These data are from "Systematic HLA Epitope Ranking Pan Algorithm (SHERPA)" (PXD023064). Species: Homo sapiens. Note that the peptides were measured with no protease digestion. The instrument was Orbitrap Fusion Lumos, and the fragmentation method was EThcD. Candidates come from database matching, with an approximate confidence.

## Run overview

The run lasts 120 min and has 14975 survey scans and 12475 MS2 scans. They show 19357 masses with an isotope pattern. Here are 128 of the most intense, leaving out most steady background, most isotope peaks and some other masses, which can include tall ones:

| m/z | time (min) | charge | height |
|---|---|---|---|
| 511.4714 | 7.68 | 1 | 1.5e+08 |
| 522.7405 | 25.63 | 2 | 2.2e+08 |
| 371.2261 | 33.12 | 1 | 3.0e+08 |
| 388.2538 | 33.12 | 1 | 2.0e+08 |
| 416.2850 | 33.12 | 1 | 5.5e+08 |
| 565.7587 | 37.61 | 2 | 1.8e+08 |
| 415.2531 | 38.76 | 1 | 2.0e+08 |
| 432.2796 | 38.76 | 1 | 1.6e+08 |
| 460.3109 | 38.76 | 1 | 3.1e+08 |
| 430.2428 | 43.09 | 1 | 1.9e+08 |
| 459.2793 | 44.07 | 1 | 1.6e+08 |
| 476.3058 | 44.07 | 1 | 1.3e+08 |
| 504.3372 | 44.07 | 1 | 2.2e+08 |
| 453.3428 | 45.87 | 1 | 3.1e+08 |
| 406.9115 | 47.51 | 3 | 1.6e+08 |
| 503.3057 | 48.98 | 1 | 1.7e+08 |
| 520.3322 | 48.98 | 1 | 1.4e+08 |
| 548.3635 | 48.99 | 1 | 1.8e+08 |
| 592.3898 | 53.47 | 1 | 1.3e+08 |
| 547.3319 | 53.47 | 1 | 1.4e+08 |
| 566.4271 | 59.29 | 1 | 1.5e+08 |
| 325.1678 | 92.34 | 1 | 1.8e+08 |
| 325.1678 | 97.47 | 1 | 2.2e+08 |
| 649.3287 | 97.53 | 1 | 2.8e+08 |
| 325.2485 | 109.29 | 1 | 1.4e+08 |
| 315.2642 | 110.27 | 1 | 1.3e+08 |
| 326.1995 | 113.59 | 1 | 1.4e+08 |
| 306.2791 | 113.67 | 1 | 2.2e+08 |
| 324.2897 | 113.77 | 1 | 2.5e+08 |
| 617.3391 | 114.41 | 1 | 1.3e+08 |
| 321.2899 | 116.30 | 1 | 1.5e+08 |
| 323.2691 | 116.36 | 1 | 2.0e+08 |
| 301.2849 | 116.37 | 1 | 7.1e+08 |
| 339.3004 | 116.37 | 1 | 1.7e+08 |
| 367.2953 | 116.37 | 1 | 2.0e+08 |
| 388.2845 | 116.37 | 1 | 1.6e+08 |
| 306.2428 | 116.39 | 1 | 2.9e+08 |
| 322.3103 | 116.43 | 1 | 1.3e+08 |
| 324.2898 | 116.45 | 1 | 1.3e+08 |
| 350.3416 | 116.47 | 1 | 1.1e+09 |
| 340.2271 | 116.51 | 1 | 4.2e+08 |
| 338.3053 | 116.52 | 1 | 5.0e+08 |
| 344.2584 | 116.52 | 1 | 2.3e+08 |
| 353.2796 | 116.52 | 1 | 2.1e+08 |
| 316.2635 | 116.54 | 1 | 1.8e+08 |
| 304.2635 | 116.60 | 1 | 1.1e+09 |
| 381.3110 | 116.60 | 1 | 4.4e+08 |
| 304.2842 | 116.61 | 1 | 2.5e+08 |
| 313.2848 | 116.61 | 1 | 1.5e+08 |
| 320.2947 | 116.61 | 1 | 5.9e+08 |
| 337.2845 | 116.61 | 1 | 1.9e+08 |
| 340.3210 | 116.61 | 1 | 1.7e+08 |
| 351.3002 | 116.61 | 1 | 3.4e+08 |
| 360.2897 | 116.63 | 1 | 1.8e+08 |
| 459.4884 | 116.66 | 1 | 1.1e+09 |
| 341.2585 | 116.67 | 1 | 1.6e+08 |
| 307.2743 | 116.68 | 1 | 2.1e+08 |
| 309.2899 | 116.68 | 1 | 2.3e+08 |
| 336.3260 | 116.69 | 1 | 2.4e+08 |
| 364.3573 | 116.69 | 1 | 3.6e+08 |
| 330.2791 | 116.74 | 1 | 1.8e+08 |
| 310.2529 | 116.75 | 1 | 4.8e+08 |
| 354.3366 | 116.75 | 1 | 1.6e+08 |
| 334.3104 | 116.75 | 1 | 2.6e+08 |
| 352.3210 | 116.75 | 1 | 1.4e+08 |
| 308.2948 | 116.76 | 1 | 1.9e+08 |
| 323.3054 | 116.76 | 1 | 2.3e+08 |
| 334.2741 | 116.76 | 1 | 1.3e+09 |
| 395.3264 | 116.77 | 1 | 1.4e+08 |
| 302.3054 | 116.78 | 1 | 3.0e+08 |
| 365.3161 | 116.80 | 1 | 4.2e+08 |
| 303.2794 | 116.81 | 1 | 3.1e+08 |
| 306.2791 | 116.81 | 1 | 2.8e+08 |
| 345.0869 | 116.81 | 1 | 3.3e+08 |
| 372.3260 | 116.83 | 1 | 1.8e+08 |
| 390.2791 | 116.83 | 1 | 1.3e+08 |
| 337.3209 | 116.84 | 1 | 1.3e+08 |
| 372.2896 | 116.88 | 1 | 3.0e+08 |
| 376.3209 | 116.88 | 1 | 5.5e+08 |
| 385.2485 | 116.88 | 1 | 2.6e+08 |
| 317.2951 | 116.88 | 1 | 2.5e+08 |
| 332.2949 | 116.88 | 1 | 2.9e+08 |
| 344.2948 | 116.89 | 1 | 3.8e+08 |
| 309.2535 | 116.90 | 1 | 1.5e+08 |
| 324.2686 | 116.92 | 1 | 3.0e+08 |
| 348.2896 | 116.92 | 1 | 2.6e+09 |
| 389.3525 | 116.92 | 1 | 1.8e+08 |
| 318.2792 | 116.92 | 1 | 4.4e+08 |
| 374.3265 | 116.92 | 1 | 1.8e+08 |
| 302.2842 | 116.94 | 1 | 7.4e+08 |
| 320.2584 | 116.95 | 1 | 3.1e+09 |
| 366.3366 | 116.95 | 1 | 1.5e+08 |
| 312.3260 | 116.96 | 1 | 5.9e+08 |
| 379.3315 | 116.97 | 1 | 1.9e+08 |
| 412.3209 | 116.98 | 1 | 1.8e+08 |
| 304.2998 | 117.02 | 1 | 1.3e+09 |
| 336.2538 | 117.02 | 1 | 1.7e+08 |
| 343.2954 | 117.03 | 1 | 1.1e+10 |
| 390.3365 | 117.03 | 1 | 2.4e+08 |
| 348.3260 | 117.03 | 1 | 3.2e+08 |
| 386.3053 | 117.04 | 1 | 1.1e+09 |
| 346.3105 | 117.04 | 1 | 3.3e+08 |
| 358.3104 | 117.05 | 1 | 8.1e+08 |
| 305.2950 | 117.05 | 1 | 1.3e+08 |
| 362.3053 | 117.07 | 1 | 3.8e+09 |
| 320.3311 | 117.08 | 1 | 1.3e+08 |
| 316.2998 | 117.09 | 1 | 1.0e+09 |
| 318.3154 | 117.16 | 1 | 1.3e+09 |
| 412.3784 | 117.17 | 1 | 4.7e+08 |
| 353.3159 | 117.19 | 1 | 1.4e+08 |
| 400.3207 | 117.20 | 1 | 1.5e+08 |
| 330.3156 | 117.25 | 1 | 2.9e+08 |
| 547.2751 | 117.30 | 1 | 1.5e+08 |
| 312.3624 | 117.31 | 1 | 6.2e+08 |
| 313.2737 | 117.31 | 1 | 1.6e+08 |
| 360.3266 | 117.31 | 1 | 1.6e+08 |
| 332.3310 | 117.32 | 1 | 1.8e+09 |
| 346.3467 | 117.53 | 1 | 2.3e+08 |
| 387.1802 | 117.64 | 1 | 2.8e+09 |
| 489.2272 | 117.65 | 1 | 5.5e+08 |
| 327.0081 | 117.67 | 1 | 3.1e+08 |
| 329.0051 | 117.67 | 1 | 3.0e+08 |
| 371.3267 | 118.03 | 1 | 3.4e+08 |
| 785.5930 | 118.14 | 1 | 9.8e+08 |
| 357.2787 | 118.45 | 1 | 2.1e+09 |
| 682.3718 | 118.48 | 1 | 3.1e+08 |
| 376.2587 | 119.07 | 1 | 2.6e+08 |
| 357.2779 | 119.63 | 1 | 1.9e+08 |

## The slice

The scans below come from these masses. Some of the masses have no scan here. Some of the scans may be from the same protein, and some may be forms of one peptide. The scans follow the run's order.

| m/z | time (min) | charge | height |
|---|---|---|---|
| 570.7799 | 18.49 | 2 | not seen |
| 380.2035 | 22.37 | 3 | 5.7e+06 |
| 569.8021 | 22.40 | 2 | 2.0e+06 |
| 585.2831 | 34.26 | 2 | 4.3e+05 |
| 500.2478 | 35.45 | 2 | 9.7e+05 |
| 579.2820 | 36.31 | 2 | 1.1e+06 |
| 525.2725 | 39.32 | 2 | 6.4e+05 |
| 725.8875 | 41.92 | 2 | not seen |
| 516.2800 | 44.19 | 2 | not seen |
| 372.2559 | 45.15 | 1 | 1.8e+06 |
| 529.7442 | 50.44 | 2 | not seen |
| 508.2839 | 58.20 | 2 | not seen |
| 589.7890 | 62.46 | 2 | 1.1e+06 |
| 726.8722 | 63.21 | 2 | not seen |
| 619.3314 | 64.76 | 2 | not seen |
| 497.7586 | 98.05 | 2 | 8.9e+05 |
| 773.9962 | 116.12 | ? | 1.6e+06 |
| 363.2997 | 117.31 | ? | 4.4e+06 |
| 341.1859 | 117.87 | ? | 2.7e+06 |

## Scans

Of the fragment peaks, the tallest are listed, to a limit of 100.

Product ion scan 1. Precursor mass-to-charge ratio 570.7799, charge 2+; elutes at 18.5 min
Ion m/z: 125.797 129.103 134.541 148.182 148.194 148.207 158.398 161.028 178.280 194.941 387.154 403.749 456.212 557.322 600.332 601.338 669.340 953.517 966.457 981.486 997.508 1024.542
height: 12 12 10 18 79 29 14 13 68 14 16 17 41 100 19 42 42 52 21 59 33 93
Annotation: [(997.508, "y10"), (669.340, "z7"), (981.486, "z10"), (456.212, "b4"), (601.338, "c5"), (953.517, "c9"), (600.332, "c5-H")]
Top hit: (+42.01)-TTPNKTPPGAD
Chance of being right: 99%
Protein: Anaphase-promoting complex subunit 10 (ANAPC10, Q9UM13)

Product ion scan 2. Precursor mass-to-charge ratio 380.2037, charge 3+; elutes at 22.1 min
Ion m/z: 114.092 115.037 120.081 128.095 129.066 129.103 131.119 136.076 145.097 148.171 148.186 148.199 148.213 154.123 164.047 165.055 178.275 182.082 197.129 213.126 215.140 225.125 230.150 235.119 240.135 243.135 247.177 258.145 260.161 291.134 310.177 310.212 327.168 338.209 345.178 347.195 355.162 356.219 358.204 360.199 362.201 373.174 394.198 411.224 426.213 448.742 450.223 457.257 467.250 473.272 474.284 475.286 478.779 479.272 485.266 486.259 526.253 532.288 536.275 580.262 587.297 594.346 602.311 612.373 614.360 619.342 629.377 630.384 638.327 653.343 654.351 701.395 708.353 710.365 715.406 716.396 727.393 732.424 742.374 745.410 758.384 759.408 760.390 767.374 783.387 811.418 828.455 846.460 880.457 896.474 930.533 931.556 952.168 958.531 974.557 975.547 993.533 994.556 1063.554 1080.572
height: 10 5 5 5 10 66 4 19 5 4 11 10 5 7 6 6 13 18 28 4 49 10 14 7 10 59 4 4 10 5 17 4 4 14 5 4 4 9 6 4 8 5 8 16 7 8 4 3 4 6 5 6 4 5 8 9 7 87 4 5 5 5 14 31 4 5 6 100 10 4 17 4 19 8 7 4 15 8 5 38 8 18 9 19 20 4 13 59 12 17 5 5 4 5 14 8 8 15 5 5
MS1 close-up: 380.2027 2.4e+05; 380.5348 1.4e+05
Annotation: [(182.082, "y1"), (310.177, "y2"), (411.224, "y3"), (526.253, "y4"), (654.351, "y5"), (783.387, "y6"), (896.474, "y7"), (448.742, "y7^2"), (638.327, "z5"), (767.374, "z6"), (880.457, "z7"), (993.533, "z8"), (243.135, "b2"), (356.219, "b3"), (485.266, "b4"), (479.272, "b8^2"), (260.161, "c2"), (630.384, "c5"), (745.410, "c6"), (846.460, "c7"), (974.557, "c8"), (394.198, "y3-NH3"), (225.125, "b2-H2O"), (338.209, "b3-H2O"), (467.250, "b4-H2O"), (811.418, "b7-H2O"), (629.377, "c5-H"), (215.140, "a2"), (230.150, "internal TK"), (240.135, "internal EK-H2O"), (258.145, "internal EK"), (327.168, "internal KDT-H2O"), (345.178, "internal KDT"), (355.162, "internal EKD-H2O"), (373.174, "internal EKD"), (473.272, "internal KDTK"), (486.259, "internal IEKD"), (136.076, "Y immonium")]
Top hit: EIIEKDTKY
Chance of being right: 99%
Protein: Nuclear envelope integral membrane protein 1 (NEMP1, O14524)

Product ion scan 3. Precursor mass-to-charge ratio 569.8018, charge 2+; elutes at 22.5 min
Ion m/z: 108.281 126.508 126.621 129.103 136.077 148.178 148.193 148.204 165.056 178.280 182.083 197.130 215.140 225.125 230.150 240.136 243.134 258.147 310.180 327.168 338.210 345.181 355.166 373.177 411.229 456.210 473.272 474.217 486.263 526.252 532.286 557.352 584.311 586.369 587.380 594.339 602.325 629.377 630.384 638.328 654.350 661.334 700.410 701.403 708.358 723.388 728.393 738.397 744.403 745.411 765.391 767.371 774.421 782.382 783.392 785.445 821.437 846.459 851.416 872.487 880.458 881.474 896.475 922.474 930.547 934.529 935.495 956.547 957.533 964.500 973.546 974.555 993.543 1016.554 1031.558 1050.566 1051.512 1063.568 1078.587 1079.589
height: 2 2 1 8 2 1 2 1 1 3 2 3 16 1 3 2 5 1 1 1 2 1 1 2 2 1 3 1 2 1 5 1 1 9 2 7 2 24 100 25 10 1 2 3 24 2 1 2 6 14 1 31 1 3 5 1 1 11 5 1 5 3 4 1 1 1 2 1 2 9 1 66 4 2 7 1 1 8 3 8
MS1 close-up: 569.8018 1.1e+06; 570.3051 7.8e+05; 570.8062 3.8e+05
Same neutral mass as scan 2, at another charge and at about the same time. The peaks in common include scan 2's y4, y5, y6, y7, z5, z6, z7 and z8.
Annotation: [(182.083, "y1"), (310.180, "y2"), (411.229, "y3"), (526.252, "y4"), (654.350, "y5"), (783.392, "y6"), (896.475, "y7"), (638.328, "z5"), (767.371, "z6"), (880.458, "z7"), (993.543, "z8"), (243.134, "b2"), (728.393, "b6"), (957.533, "b8"), (630.384, "c5"), (745.411, "c6"), (846.459, "c7"), (974.555, "c8"), (225.125, "b2-H2O"), (338.210, "b3-H2O"), (629.377, "c5-H"), (744.403, "c6-H"), (973.546, "c8-H"), (215.140, "a2"), (230.150, "internal TK"), (240.136, "internal EK-H2O"), (258.147, "internal EK"), (327.168, "internal KDT-H2O"), (345.181, "internal KDT"), (473.272, "internal KDTK"), (136.077, "Y immonium")]
Top hit: EIIEKDTKY
Chance of being right: 99%
Protein: Nuclear envelope integral membrane protein 1 (NEMP1, O14524)

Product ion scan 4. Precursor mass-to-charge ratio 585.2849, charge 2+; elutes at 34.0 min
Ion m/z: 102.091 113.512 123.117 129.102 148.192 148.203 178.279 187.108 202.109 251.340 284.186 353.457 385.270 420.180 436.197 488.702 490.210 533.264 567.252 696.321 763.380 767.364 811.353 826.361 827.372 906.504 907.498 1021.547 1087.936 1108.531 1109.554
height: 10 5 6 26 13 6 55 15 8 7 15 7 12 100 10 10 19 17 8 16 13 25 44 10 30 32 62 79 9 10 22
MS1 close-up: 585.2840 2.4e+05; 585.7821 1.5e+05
Annotation: [(436.197, "y3"), (827.372, "y6"), (420.180, "z3"), (533.264, "z4"), (696.321, "z5"), (811.353, "z6"), (907.498, "c7"), (1021.547, "c8"), (187.108, "a2")]
Top hit: DVKDYLRNM(+15.99)
Chance of being right: 99%
Protein: Cell cycle progression protein 1 (CCPG1, Q9ULG6)

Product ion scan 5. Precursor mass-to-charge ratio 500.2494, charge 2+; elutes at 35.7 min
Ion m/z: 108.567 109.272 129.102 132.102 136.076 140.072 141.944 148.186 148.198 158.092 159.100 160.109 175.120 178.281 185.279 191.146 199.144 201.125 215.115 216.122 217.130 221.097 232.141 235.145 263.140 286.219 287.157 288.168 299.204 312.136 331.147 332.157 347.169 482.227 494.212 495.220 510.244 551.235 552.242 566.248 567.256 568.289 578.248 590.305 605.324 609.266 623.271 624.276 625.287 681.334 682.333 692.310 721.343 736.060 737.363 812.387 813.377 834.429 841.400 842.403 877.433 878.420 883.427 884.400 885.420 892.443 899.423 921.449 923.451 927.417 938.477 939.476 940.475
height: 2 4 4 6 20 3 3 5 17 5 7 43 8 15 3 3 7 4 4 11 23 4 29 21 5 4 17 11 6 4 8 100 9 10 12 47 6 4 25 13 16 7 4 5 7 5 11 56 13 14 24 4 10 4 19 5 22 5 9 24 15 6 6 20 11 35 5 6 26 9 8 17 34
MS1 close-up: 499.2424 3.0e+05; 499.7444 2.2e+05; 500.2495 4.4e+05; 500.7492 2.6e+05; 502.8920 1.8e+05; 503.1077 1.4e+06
Annotation: [(175.120, "y1"), (232.141, "y2"), (347.169, "y3"), (567.256, "y5"), (624.276, "y6"), (737.363, "y7"), (159.100, "z1"), (216.122, "z2"), (331.147, "z3"), (494.212, "z4"), (551.235, "z5"), (721.343, "z7"), (263.140, "b2"), (842.403, "c8"), (158.092, "y1-NH3"), (215.115, "y2-NH3"), (217.130, "z2+H"), (332.157, "z3+H"), (495.220, "z4+H"), (552.242, "z5+H"), (609.266, "z6+H"), (841.400, "c8-H"), (235.145, "a2"), (136.076, "Y immonium")]
Top hit: YVIGGYDGR
Chance of being right: 98%
Protein: Kelch-like protein 12 (KLHL12, Q53G59)

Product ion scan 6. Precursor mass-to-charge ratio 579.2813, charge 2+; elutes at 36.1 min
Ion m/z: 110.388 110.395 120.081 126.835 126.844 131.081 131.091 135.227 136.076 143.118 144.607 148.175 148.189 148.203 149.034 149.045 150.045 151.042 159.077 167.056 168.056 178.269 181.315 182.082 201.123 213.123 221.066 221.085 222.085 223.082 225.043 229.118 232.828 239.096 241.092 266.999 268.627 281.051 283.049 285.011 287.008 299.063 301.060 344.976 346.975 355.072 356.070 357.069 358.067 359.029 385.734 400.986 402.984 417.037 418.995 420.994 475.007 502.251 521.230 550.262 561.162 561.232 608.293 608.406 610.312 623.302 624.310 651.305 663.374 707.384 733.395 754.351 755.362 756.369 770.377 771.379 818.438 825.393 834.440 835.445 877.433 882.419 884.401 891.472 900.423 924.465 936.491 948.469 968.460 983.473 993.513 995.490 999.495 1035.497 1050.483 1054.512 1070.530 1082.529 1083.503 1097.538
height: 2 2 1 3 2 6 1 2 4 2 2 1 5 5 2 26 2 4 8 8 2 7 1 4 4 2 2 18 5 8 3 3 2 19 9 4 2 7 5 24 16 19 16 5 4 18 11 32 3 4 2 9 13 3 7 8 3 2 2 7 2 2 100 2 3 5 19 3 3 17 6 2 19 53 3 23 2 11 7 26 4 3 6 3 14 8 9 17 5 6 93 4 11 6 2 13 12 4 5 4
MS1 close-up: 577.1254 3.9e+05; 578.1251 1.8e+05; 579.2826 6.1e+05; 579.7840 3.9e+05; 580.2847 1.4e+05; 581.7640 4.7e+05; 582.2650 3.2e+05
Annotation: [(182.082, "y1"), (624.310, "y5"), (771.379, "y6"), (900.423, "y7"), (999.495, "y8"), (1070.530, "y9"), (223.082, "z2"), (608.293, "z5"), (755.362, "z6"), (884.401, "z7"), (983.473, "z8"), (1054.512, "z9"), (159.077, "b2"), (707.384, "c6"), (835.445, "c7"), (936.491, "c8"), (993.513, "c9"), (754.351, "y6-NH3"), (882.419, "y7-H2O"), (756.369, "z6+H"), (834.440, "c7-H"), (131.081, "a2"), (201.123, "internal VE-CO"), (229.118, "internal VE"), (120.081, "F immonium"), (136.076, "Y immonium")]
Top hit: SAVEFRQTGY
Chance of being right: 99%
Protein: BOS complex subunit NOMO1 (NOMO1, Q15155) (or a close relative)

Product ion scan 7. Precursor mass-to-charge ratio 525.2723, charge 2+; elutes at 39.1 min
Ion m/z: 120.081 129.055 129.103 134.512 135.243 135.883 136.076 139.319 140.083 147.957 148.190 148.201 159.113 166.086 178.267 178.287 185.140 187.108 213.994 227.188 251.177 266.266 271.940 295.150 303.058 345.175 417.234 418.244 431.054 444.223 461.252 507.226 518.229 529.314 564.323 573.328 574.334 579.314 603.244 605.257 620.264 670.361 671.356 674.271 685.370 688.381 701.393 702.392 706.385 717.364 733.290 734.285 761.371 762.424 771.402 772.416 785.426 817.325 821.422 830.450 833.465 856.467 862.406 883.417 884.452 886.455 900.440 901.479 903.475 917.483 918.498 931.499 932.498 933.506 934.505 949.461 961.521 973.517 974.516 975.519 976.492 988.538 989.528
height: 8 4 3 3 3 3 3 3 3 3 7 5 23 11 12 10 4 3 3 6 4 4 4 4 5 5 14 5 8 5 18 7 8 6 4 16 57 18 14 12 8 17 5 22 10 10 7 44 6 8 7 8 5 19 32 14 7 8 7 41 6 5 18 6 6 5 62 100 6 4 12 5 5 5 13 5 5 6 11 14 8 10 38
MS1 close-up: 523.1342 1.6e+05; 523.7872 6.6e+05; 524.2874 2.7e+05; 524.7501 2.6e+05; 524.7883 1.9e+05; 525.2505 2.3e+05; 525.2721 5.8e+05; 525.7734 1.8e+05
Annotation: [(166.086, "y1"), (762.424, "y6"), (833.465, "y7"), (417.234, "y7^2"), (934.505, "y8"), (918.498, "z8"), (444.223, "b4"), (685.370, "b6"), (884.452, "b8"), (461.252, "c4"), (574.334, "c5"), (702.392, "c6"), (830.450, "c7"), (901.479, "c8"), (917.483, "y8-NH3"), (573.328, "c5-H"), (856.467, "a8"), (120.081, "F immonium")]
Top hit: DTARIQQAF
Chance of being right: 99%
Protein: tRNA (adenine(37)-N6)-methyltransferase (TRMO, Q9BU70)

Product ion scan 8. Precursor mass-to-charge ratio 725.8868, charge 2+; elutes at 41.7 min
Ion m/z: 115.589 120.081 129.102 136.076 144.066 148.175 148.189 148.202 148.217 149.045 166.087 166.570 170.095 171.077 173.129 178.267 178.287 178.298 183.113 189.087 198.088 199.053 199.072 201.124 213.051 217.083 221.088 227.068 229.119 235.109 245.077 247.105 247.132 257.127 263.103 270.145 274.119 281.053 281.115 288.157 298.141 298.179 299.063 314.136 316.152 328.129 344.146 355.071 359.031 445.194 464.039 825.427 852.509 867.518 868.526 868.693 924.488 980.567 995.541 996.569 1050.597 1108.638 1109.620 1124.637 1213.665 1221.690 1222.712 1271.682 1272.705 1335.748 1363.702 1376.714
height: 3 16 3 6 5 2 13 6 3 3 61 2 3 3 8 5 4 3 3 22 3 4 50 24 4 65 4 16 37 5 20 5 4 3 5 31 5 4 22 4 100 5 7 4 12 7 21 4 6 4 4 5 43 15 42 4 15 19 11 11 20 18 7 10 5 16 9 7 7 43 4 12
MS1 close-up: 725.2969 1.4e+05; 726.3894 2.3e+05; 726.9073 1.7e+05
Annotation: [(247.105, "y2"), (868.526, "y8"), (996.569, "y9"), (1124.637, "y10"), (852.509, "z8"), (980.567, "z9"), (1108.638, "z10"), (1271.682, "z11"), (825.427, "c6"), (924.488, "c7"), (995.541, "c8"), (1221.690, "c10"), (1335.748, "c11"), (1272.705, "z11+H"), (136.076, "Y immonium")]
Top hit: YYQQKPVALINN
Chance of being right: 99%
Protein: Kappa-casein (CSN3, P02668, Bos taurus), a common contaminant

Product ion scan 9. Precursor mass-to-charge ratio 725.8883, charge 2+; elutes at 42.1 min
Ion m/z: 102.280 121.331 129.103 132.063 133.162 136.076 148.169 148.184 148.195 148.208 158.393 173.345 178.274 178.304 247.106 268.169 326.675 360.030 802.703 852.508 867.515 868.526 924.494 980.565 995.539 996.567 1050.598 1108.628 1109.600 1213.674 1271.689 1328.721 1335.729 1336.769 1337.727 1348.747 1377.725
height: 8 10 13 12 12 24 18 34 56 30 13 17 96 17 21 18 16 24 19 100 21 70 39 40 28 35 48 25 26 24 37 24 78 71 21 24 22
Same precursor as scan 8 and at about the same time. Shared peaks include scan 8's c8, c11, y2, y8, y9, z8, z9 and z11.
Annotation: [(247.106, "y2"), (868.526, "y8"), (996.567, "y9"), (852.508, "z8"), (980.565, "z9"), (1271.689, "z11"), (924.494, "c7"), (995.539, "c8"), (1108.628, "c9"), (1335.729, "c11"), (136.076, "Y immonium")]
Top hit: YYQQKPVALINN
Chance of being right: 99%
Protein: Kappa-casein (CSN3, P02668, Bos taurus), a common contaminant

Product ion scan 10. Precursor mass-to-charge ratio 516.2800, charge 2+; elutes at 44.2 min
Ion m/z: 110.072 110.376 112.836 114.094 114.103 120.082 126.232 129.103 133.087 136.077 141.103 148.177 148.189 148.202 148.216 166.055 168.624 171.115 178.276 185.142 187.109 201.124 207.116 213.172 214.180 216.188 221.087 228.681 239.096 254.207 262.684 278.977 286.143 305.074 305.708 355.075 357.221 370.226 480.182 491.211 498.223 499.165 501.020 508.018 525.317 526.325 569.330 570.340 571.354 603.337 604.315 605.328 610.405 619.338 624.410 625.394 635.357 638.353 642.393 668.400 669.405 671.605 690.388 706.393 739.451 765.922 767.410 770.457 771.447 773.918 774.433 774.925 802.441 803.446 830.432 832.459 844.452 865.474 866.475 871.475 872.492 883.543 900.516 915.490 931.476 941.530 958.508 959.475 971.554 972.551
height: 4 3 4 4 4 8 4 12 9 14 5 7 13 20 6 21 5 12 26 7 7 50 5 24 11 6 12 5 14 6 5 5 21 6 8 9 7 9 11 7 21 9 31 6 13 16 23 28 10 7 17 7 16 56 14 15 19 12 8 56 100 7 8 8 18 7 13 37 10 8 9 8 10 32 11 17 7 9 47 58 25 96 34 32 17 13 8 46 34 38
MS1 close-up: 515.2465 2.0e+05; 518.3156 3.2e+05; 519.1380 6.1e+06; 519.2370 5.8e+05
Annotation: [(166.055, "y1"), (635.357, "y5"), (706.393, "y6"), (803.446, "y7"), (619.338, "z5"), (900.516, "z8"), (570.340, "c5"), (669.405, "c6"), (770.457, "c7"), (883.543, "c8"), (642.393, "y6-CH4SO"), (739.451, "y7-CH4SO"), (569.330, "c5-H"), (668.400, "c6-H"), (201.124, "a2"), (525.317, "internal PARVT")]
Top hit: DIPARVTLM(+15.99)
Chance of being right: 99%
Protein: Eukaryotic translation initiation factor 3 subunit B (EIF3B, P55884)

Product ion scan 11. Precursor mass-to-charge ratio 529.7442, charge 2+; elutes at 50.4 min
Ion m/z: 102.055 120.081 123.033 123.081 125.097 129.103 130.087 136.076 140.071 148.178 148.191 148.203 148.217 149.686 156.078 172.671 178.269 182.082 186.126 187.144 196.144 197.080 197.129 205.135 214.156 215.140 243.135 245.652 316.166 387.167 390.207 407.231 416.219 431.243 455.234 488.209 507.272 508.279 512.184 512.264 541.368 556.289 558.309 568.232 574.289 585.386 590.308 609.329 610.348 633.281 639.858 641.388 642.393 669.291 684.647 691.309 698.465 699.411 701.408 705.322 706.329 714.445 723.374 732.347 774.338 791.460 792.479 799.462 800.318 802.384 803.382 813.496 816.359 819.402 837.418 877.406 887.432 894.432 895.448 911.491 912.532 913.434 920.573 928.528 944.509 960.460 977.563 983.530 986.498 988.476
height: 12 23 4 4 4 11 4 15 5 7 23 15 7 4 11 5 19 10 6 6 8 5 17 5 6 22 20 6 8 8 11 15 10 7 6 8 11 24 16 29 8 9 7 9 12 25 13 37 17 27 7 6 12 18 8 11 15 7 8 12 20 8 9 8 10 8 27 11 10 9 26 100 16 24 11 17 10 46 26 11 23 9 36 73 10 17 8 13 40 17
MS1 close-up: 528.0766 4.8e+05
Annotation: [(182.082, "y1"), (568.232, "y5"), (669.291, "y6"), (816.359, "y7"), (800.318, "z7"), (913.434, "z8"), (243.135, "b2"), (390.207, "b3"), (706.329, "b6"), (877.406, "b8"), (407.231, "c3"), (508.279, "c4"), (609.329, "c5"), (723.374, "c6"), (837.418, "c7"), (894.432, "c8"), (574.289, "b5-H2O"), (802.384, "b7-H2O"), (507.272, "c4-H"), (102.055, "a1"), (215.140, "a2"), (387.167, "internal TNNG"), (120.081, "F immonium"), (136.076, "Y immonium")]
Top hit: EIFTTNNGY
Chance of being right: 99%
Protein: Intraflagellar transport protein 52 homolog (IFT52, Q9Y366)

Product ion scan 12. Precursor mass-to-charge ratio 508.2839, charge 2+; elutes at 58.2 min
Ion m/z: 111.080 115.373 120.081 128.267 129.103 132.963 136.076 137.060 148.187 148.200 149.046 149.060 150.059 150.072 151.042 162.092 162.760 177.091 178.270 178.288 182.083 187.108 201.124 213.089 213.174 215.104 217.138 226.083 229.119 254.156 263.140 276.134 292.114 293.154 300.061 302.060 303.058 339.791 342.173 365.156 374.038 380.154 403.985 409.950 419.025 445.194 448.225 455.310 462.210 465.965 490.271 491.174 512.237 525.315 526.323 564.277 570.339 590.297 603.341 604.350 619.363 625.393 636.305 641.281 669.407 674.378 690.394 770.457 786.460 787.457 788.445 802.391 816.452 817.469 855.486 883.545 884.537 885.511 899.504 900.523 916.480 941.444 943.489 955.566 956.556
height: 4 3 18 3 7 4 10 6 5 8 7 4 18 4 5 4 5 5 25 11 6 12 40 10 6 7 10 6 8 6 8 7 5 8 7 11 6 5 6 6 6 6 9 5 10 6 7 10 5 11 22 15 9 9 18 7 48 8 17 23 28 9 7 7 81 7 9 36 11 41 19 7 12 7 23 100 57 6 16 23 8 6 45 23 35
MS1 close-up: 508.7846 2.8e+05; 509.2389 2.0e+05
Against scan 10, the neutral mass is about 15.99 Da lighter. The peaks in common include that scan's c5, c6, c7 and c8. Shifted by that mass: scan 10's y1 to 150.059, y5 to 619.363, y6 to 690.394, y7 to 787.457, z5 to 603.341.
Annotation: [(150.059, "y1"), (263.140, "y2"), (619.363, "y5"), (690.394, "y6"), (787.457, "y7"), (900.523, "y8"), (603.341, "z5"), (674.378, "z6"), (229.119, "b2"), (570.339, "c5"), (669.407, "c6"), (770.457, "c7"), (883.545, "c8"), (604.350, "z5+H"), (201.124, "a2"), (525.315, "internal PARVT")]
Top hit: DIPARVTLM
Chance of being right: 99%
Protein: Eukaryotic translation initiation factor 3 subunit B (EIF3B, P55884)

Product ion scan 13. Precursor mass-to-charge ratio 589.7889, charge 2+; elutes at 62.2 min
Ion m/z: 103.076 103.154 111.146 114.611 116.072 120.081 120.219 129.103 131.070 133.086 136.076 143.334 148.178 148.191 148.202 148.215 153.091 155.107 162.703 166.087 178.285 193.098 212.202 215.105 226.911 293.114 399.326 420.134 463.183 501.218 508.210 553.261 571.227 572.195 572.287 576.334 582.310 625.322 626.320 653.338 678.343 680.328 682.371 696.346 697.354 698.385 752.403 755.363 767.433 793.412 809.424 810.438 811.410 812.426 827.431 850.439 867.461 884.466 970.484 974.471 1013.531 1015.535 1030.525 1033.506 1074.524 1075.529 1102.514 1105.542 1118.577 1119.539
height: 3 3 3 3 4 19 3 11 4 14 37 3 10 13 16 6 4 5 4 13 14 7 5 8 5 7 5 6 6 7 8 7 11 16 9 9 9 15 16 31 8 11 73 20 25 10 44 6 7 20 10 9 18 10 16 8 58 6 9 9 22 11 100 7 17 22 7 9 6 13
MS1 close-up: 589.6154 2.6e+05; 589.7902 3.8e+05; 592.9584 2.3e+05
Annotation: [(166.087, "y1"), (698.385, "y6"), (827.431, "y7"), (682.371, "z6"), (811.410, "z7"), (974.471, "z8"), (1075.529, "z9"), (680.328, "b6"), (793.412, "b7"), (850.439, "b8"), (626.320, "c5"), (697.354, "c6"), (810.438, "c7"), (867.461, "c8"), (1030.525, "c9"), (809.424, "y7-H2O"), (1074.524, "y9-NH3"), (812.426, "z7+H"), (463.183, "b4-H2O"), (696.346, "c6-H"), (293.114, "internal YE"), (120.081, "F immonium"), (136.076, "Y immonium")]
Top hit: STYEKALGYF
Chance of being right: 99%
Protein: Regulator of microtubule dynamics protein 1 (RMDN1, Q96DB5)

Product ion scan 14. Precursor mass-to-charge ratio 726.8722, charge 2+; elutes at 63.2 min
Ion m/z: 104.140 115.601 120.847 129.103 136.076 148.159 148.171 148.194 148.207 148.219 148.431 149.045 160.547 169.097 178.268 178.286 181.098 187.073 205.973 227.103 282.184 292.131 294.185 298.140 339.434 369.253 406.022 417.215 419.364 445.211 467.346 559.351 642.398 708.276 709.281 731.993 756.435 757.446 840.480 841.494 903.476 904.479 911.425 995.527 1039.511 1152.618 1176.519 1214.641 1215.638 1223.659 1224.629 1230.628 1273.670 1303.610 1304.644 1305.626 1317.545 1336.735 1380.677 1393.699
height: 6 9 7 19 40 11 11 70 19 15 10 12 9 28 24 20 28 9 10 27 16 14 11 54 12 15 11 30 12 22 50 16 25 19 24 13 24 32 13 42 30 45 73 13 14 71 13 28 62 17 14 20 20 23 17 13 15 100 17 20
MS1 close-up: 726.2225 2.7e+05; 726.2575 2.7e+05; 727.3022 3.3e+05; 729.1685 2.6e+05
Annotation: [(559.351, "y5"), (642.398, "z6"), (756.435, "z7"), (903.476, "z8"), (1273.670, "z11"), (292.131, "b2"), (181.098, "c1"), (911.425, "c7"), (1039.511, "c8"), (1152.618, "c9"), (1223.659, "c10"), (1336.735, "c11"), (757.446, "z7+H"), (904.479, "z8+H"), (136.076, "Y immonium")]
Top hit: YQELM(+15.99)NVKLALD
Chance of being right: 99%
Protein: Keratin, type II cytoskeletal 79 (KRT79, Q5XKE5) (or a close relative)

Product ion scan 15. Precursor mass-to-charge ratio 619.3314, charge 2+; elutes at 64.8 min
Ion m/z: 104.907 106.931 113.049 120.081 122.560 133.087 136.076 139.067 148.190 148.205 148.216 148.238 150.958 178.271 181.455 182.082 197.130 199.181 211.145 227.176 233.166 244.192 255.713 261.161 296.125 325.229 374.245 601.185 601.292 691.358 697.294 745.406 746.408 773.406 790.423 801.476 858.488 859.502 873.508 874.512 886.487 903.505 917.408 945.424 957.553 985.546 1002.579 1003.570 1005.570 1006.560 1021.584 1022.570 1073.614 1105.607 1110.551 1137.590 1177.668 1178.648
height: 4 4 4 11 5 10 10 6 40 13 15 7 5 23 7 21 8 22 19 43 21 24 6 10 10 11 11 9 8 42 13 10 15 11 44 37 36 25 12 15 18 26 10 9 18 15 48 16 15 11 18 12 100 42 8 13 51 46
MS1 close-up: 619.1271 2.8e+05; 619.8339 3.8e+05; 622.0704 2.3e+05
Annotation: [(182.082, "y1"), (874.512, "y8"), (1021.584, "y9"), (801.476, "z7"), (858.488, "z8"), (1005.570, "z9"), (773.406, "b7"), (886.487, "b8"), (985.546, "b9"), (691.358, "c6"), (790.423, "c7"), (903.505, "c8"), (1002.579, "c9"), (1073.614, "c10"), (1105.607, "y10-NH3"), (859.502, "z8+H"), (745.406, "a7"), (957.553, "a9"), (197.130, "internal PV"), (120.081, "F immonium"), (136.076, "Y immonium")]
Top hit: DTFGRPVIVAY
Chance of being right: 99%
Protein: Dolichyl-diphosphooligosaccharide--protein glycosyltransferase subunit 1 (RPN1, P04843)

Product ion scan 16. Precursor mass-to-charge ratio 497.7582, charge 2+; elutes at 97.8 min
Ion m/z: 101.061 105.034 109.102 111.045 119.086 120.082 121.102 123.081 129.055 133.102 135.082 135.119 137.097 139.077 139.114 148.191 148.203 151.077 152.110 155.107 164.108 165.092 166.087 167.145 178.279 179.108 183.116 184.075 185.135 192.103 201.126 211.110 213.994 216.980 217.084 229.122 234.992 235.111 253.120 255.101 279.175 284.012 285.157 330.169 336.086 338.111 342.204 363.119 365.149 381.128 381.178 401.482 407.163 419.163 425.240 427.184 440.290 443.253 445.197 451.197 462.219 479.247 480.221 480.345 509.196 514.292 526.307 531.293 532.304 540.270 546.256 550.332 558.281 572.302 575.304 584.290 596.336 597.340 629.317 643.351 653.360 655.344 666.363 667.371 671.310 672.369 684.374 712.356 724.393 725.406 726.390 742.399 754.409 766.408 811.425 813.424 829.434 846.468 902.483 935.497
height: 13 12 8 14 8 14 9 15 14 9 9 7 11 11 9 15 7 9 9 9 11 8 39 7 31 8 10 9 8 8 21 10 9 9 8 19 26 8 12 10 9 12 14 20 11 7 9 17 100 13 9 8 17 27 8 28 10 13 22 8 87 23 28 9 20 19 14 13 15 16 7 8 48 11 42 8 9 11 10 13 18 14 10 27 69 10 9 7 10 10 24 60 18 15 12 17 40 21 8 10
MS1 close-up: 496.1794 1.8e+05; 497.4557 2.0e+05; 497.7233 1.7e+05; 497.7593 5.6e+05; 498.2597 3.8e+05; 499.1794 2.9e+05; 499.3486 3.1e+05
Annotation: [(166.087, "y1"), (253.120, "y2"), (550.332, "y5"), (766.408, "y7"), (229.122, "b2"), (330.169, "b3"), (445.197, "b4"), (558.281, "b5"), (742.399, "b7"), (829.434, "b8"), (462.219, "c4"), (575.304, "c5"), (846.468, "c8"), (235.111, "y2-H2O"), (532.304, "y5-H2O"), (211.110, "b2-H2O"), (427.184, "b4-H2O"), (540.270, "b5-H2O"), (653.360, "b6-H2O"), (724.393, "b7-H2O"), (811.425, "b8-H2O"), (201.126, "a2"), (342.204, "internal DLL"), (443.253, "internal TDLL"), (120.082, "F immonium")]
Top hit: EVTDLLASF
Chance of being right: 90%
Protein: Ankyrin repeat domain-containing protein 54 (ANKRD54, Q6NXT1)

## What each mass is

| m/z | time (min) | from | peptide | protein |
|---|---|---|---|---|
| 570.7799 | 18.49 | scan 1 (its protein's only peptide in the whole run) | (+42.01)-TTPNKTPPGAD | ANAPC10 (rests on one peptide) |
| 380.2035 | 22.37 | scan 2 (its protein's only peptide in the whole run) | EIIEKDTKY | NEMP1 (rests on one peptide) |
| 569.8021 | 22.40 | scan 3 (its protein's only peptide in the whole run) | EIIEKDTKY | NEMP1 (rests on one peptide) |
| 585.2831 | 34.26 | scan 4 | DVKDYLRNM(+15.99) | CCPG1 |
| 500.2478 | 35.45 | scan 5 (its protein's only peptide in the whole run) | YVIGGYDGR | KLHL12 (rests on one peptide) |
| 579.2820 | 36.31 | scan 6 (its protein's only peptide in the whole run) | SAVEFRQTGY | NOMO1 (or a close relative) (rests on one peptide) |
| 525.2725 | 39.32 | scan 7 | DTARIQQAF | TRMO |
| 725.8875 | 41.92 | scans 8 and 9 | YYQQKPVALINN | CSN3 of Bos taurus, a contaminant |
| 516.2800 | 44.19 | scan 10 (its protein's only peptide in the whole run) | DIPARVTLM(+15.99) | EIF3B (rests on one peptide) |
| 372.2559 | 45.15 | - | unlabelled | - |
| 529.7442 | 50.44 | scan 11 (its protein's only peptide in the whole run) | EIFTTNNGY | IFT52 (rests on one peptide) |
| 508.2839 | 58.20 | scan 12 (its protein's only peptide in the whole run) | DIPARVTLM | EIF3B (rests on one peptide) |
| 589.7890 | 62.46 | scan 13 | STYEKALGYF | RMDN1 |
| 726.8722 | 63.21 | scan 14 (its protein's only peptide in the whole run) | YQELM(+15.99)NVKLALD | KRT79 (or a close relative) (rests on one peptide) |
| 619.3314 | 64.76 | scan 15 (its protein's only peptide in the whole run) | DTFGRPVIVAY | RPN1 (rests on one peptide) |
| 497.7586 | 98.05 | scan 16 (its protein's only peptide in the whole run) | EVTDLLASF | ANKRD54 (rests on one peptide) |
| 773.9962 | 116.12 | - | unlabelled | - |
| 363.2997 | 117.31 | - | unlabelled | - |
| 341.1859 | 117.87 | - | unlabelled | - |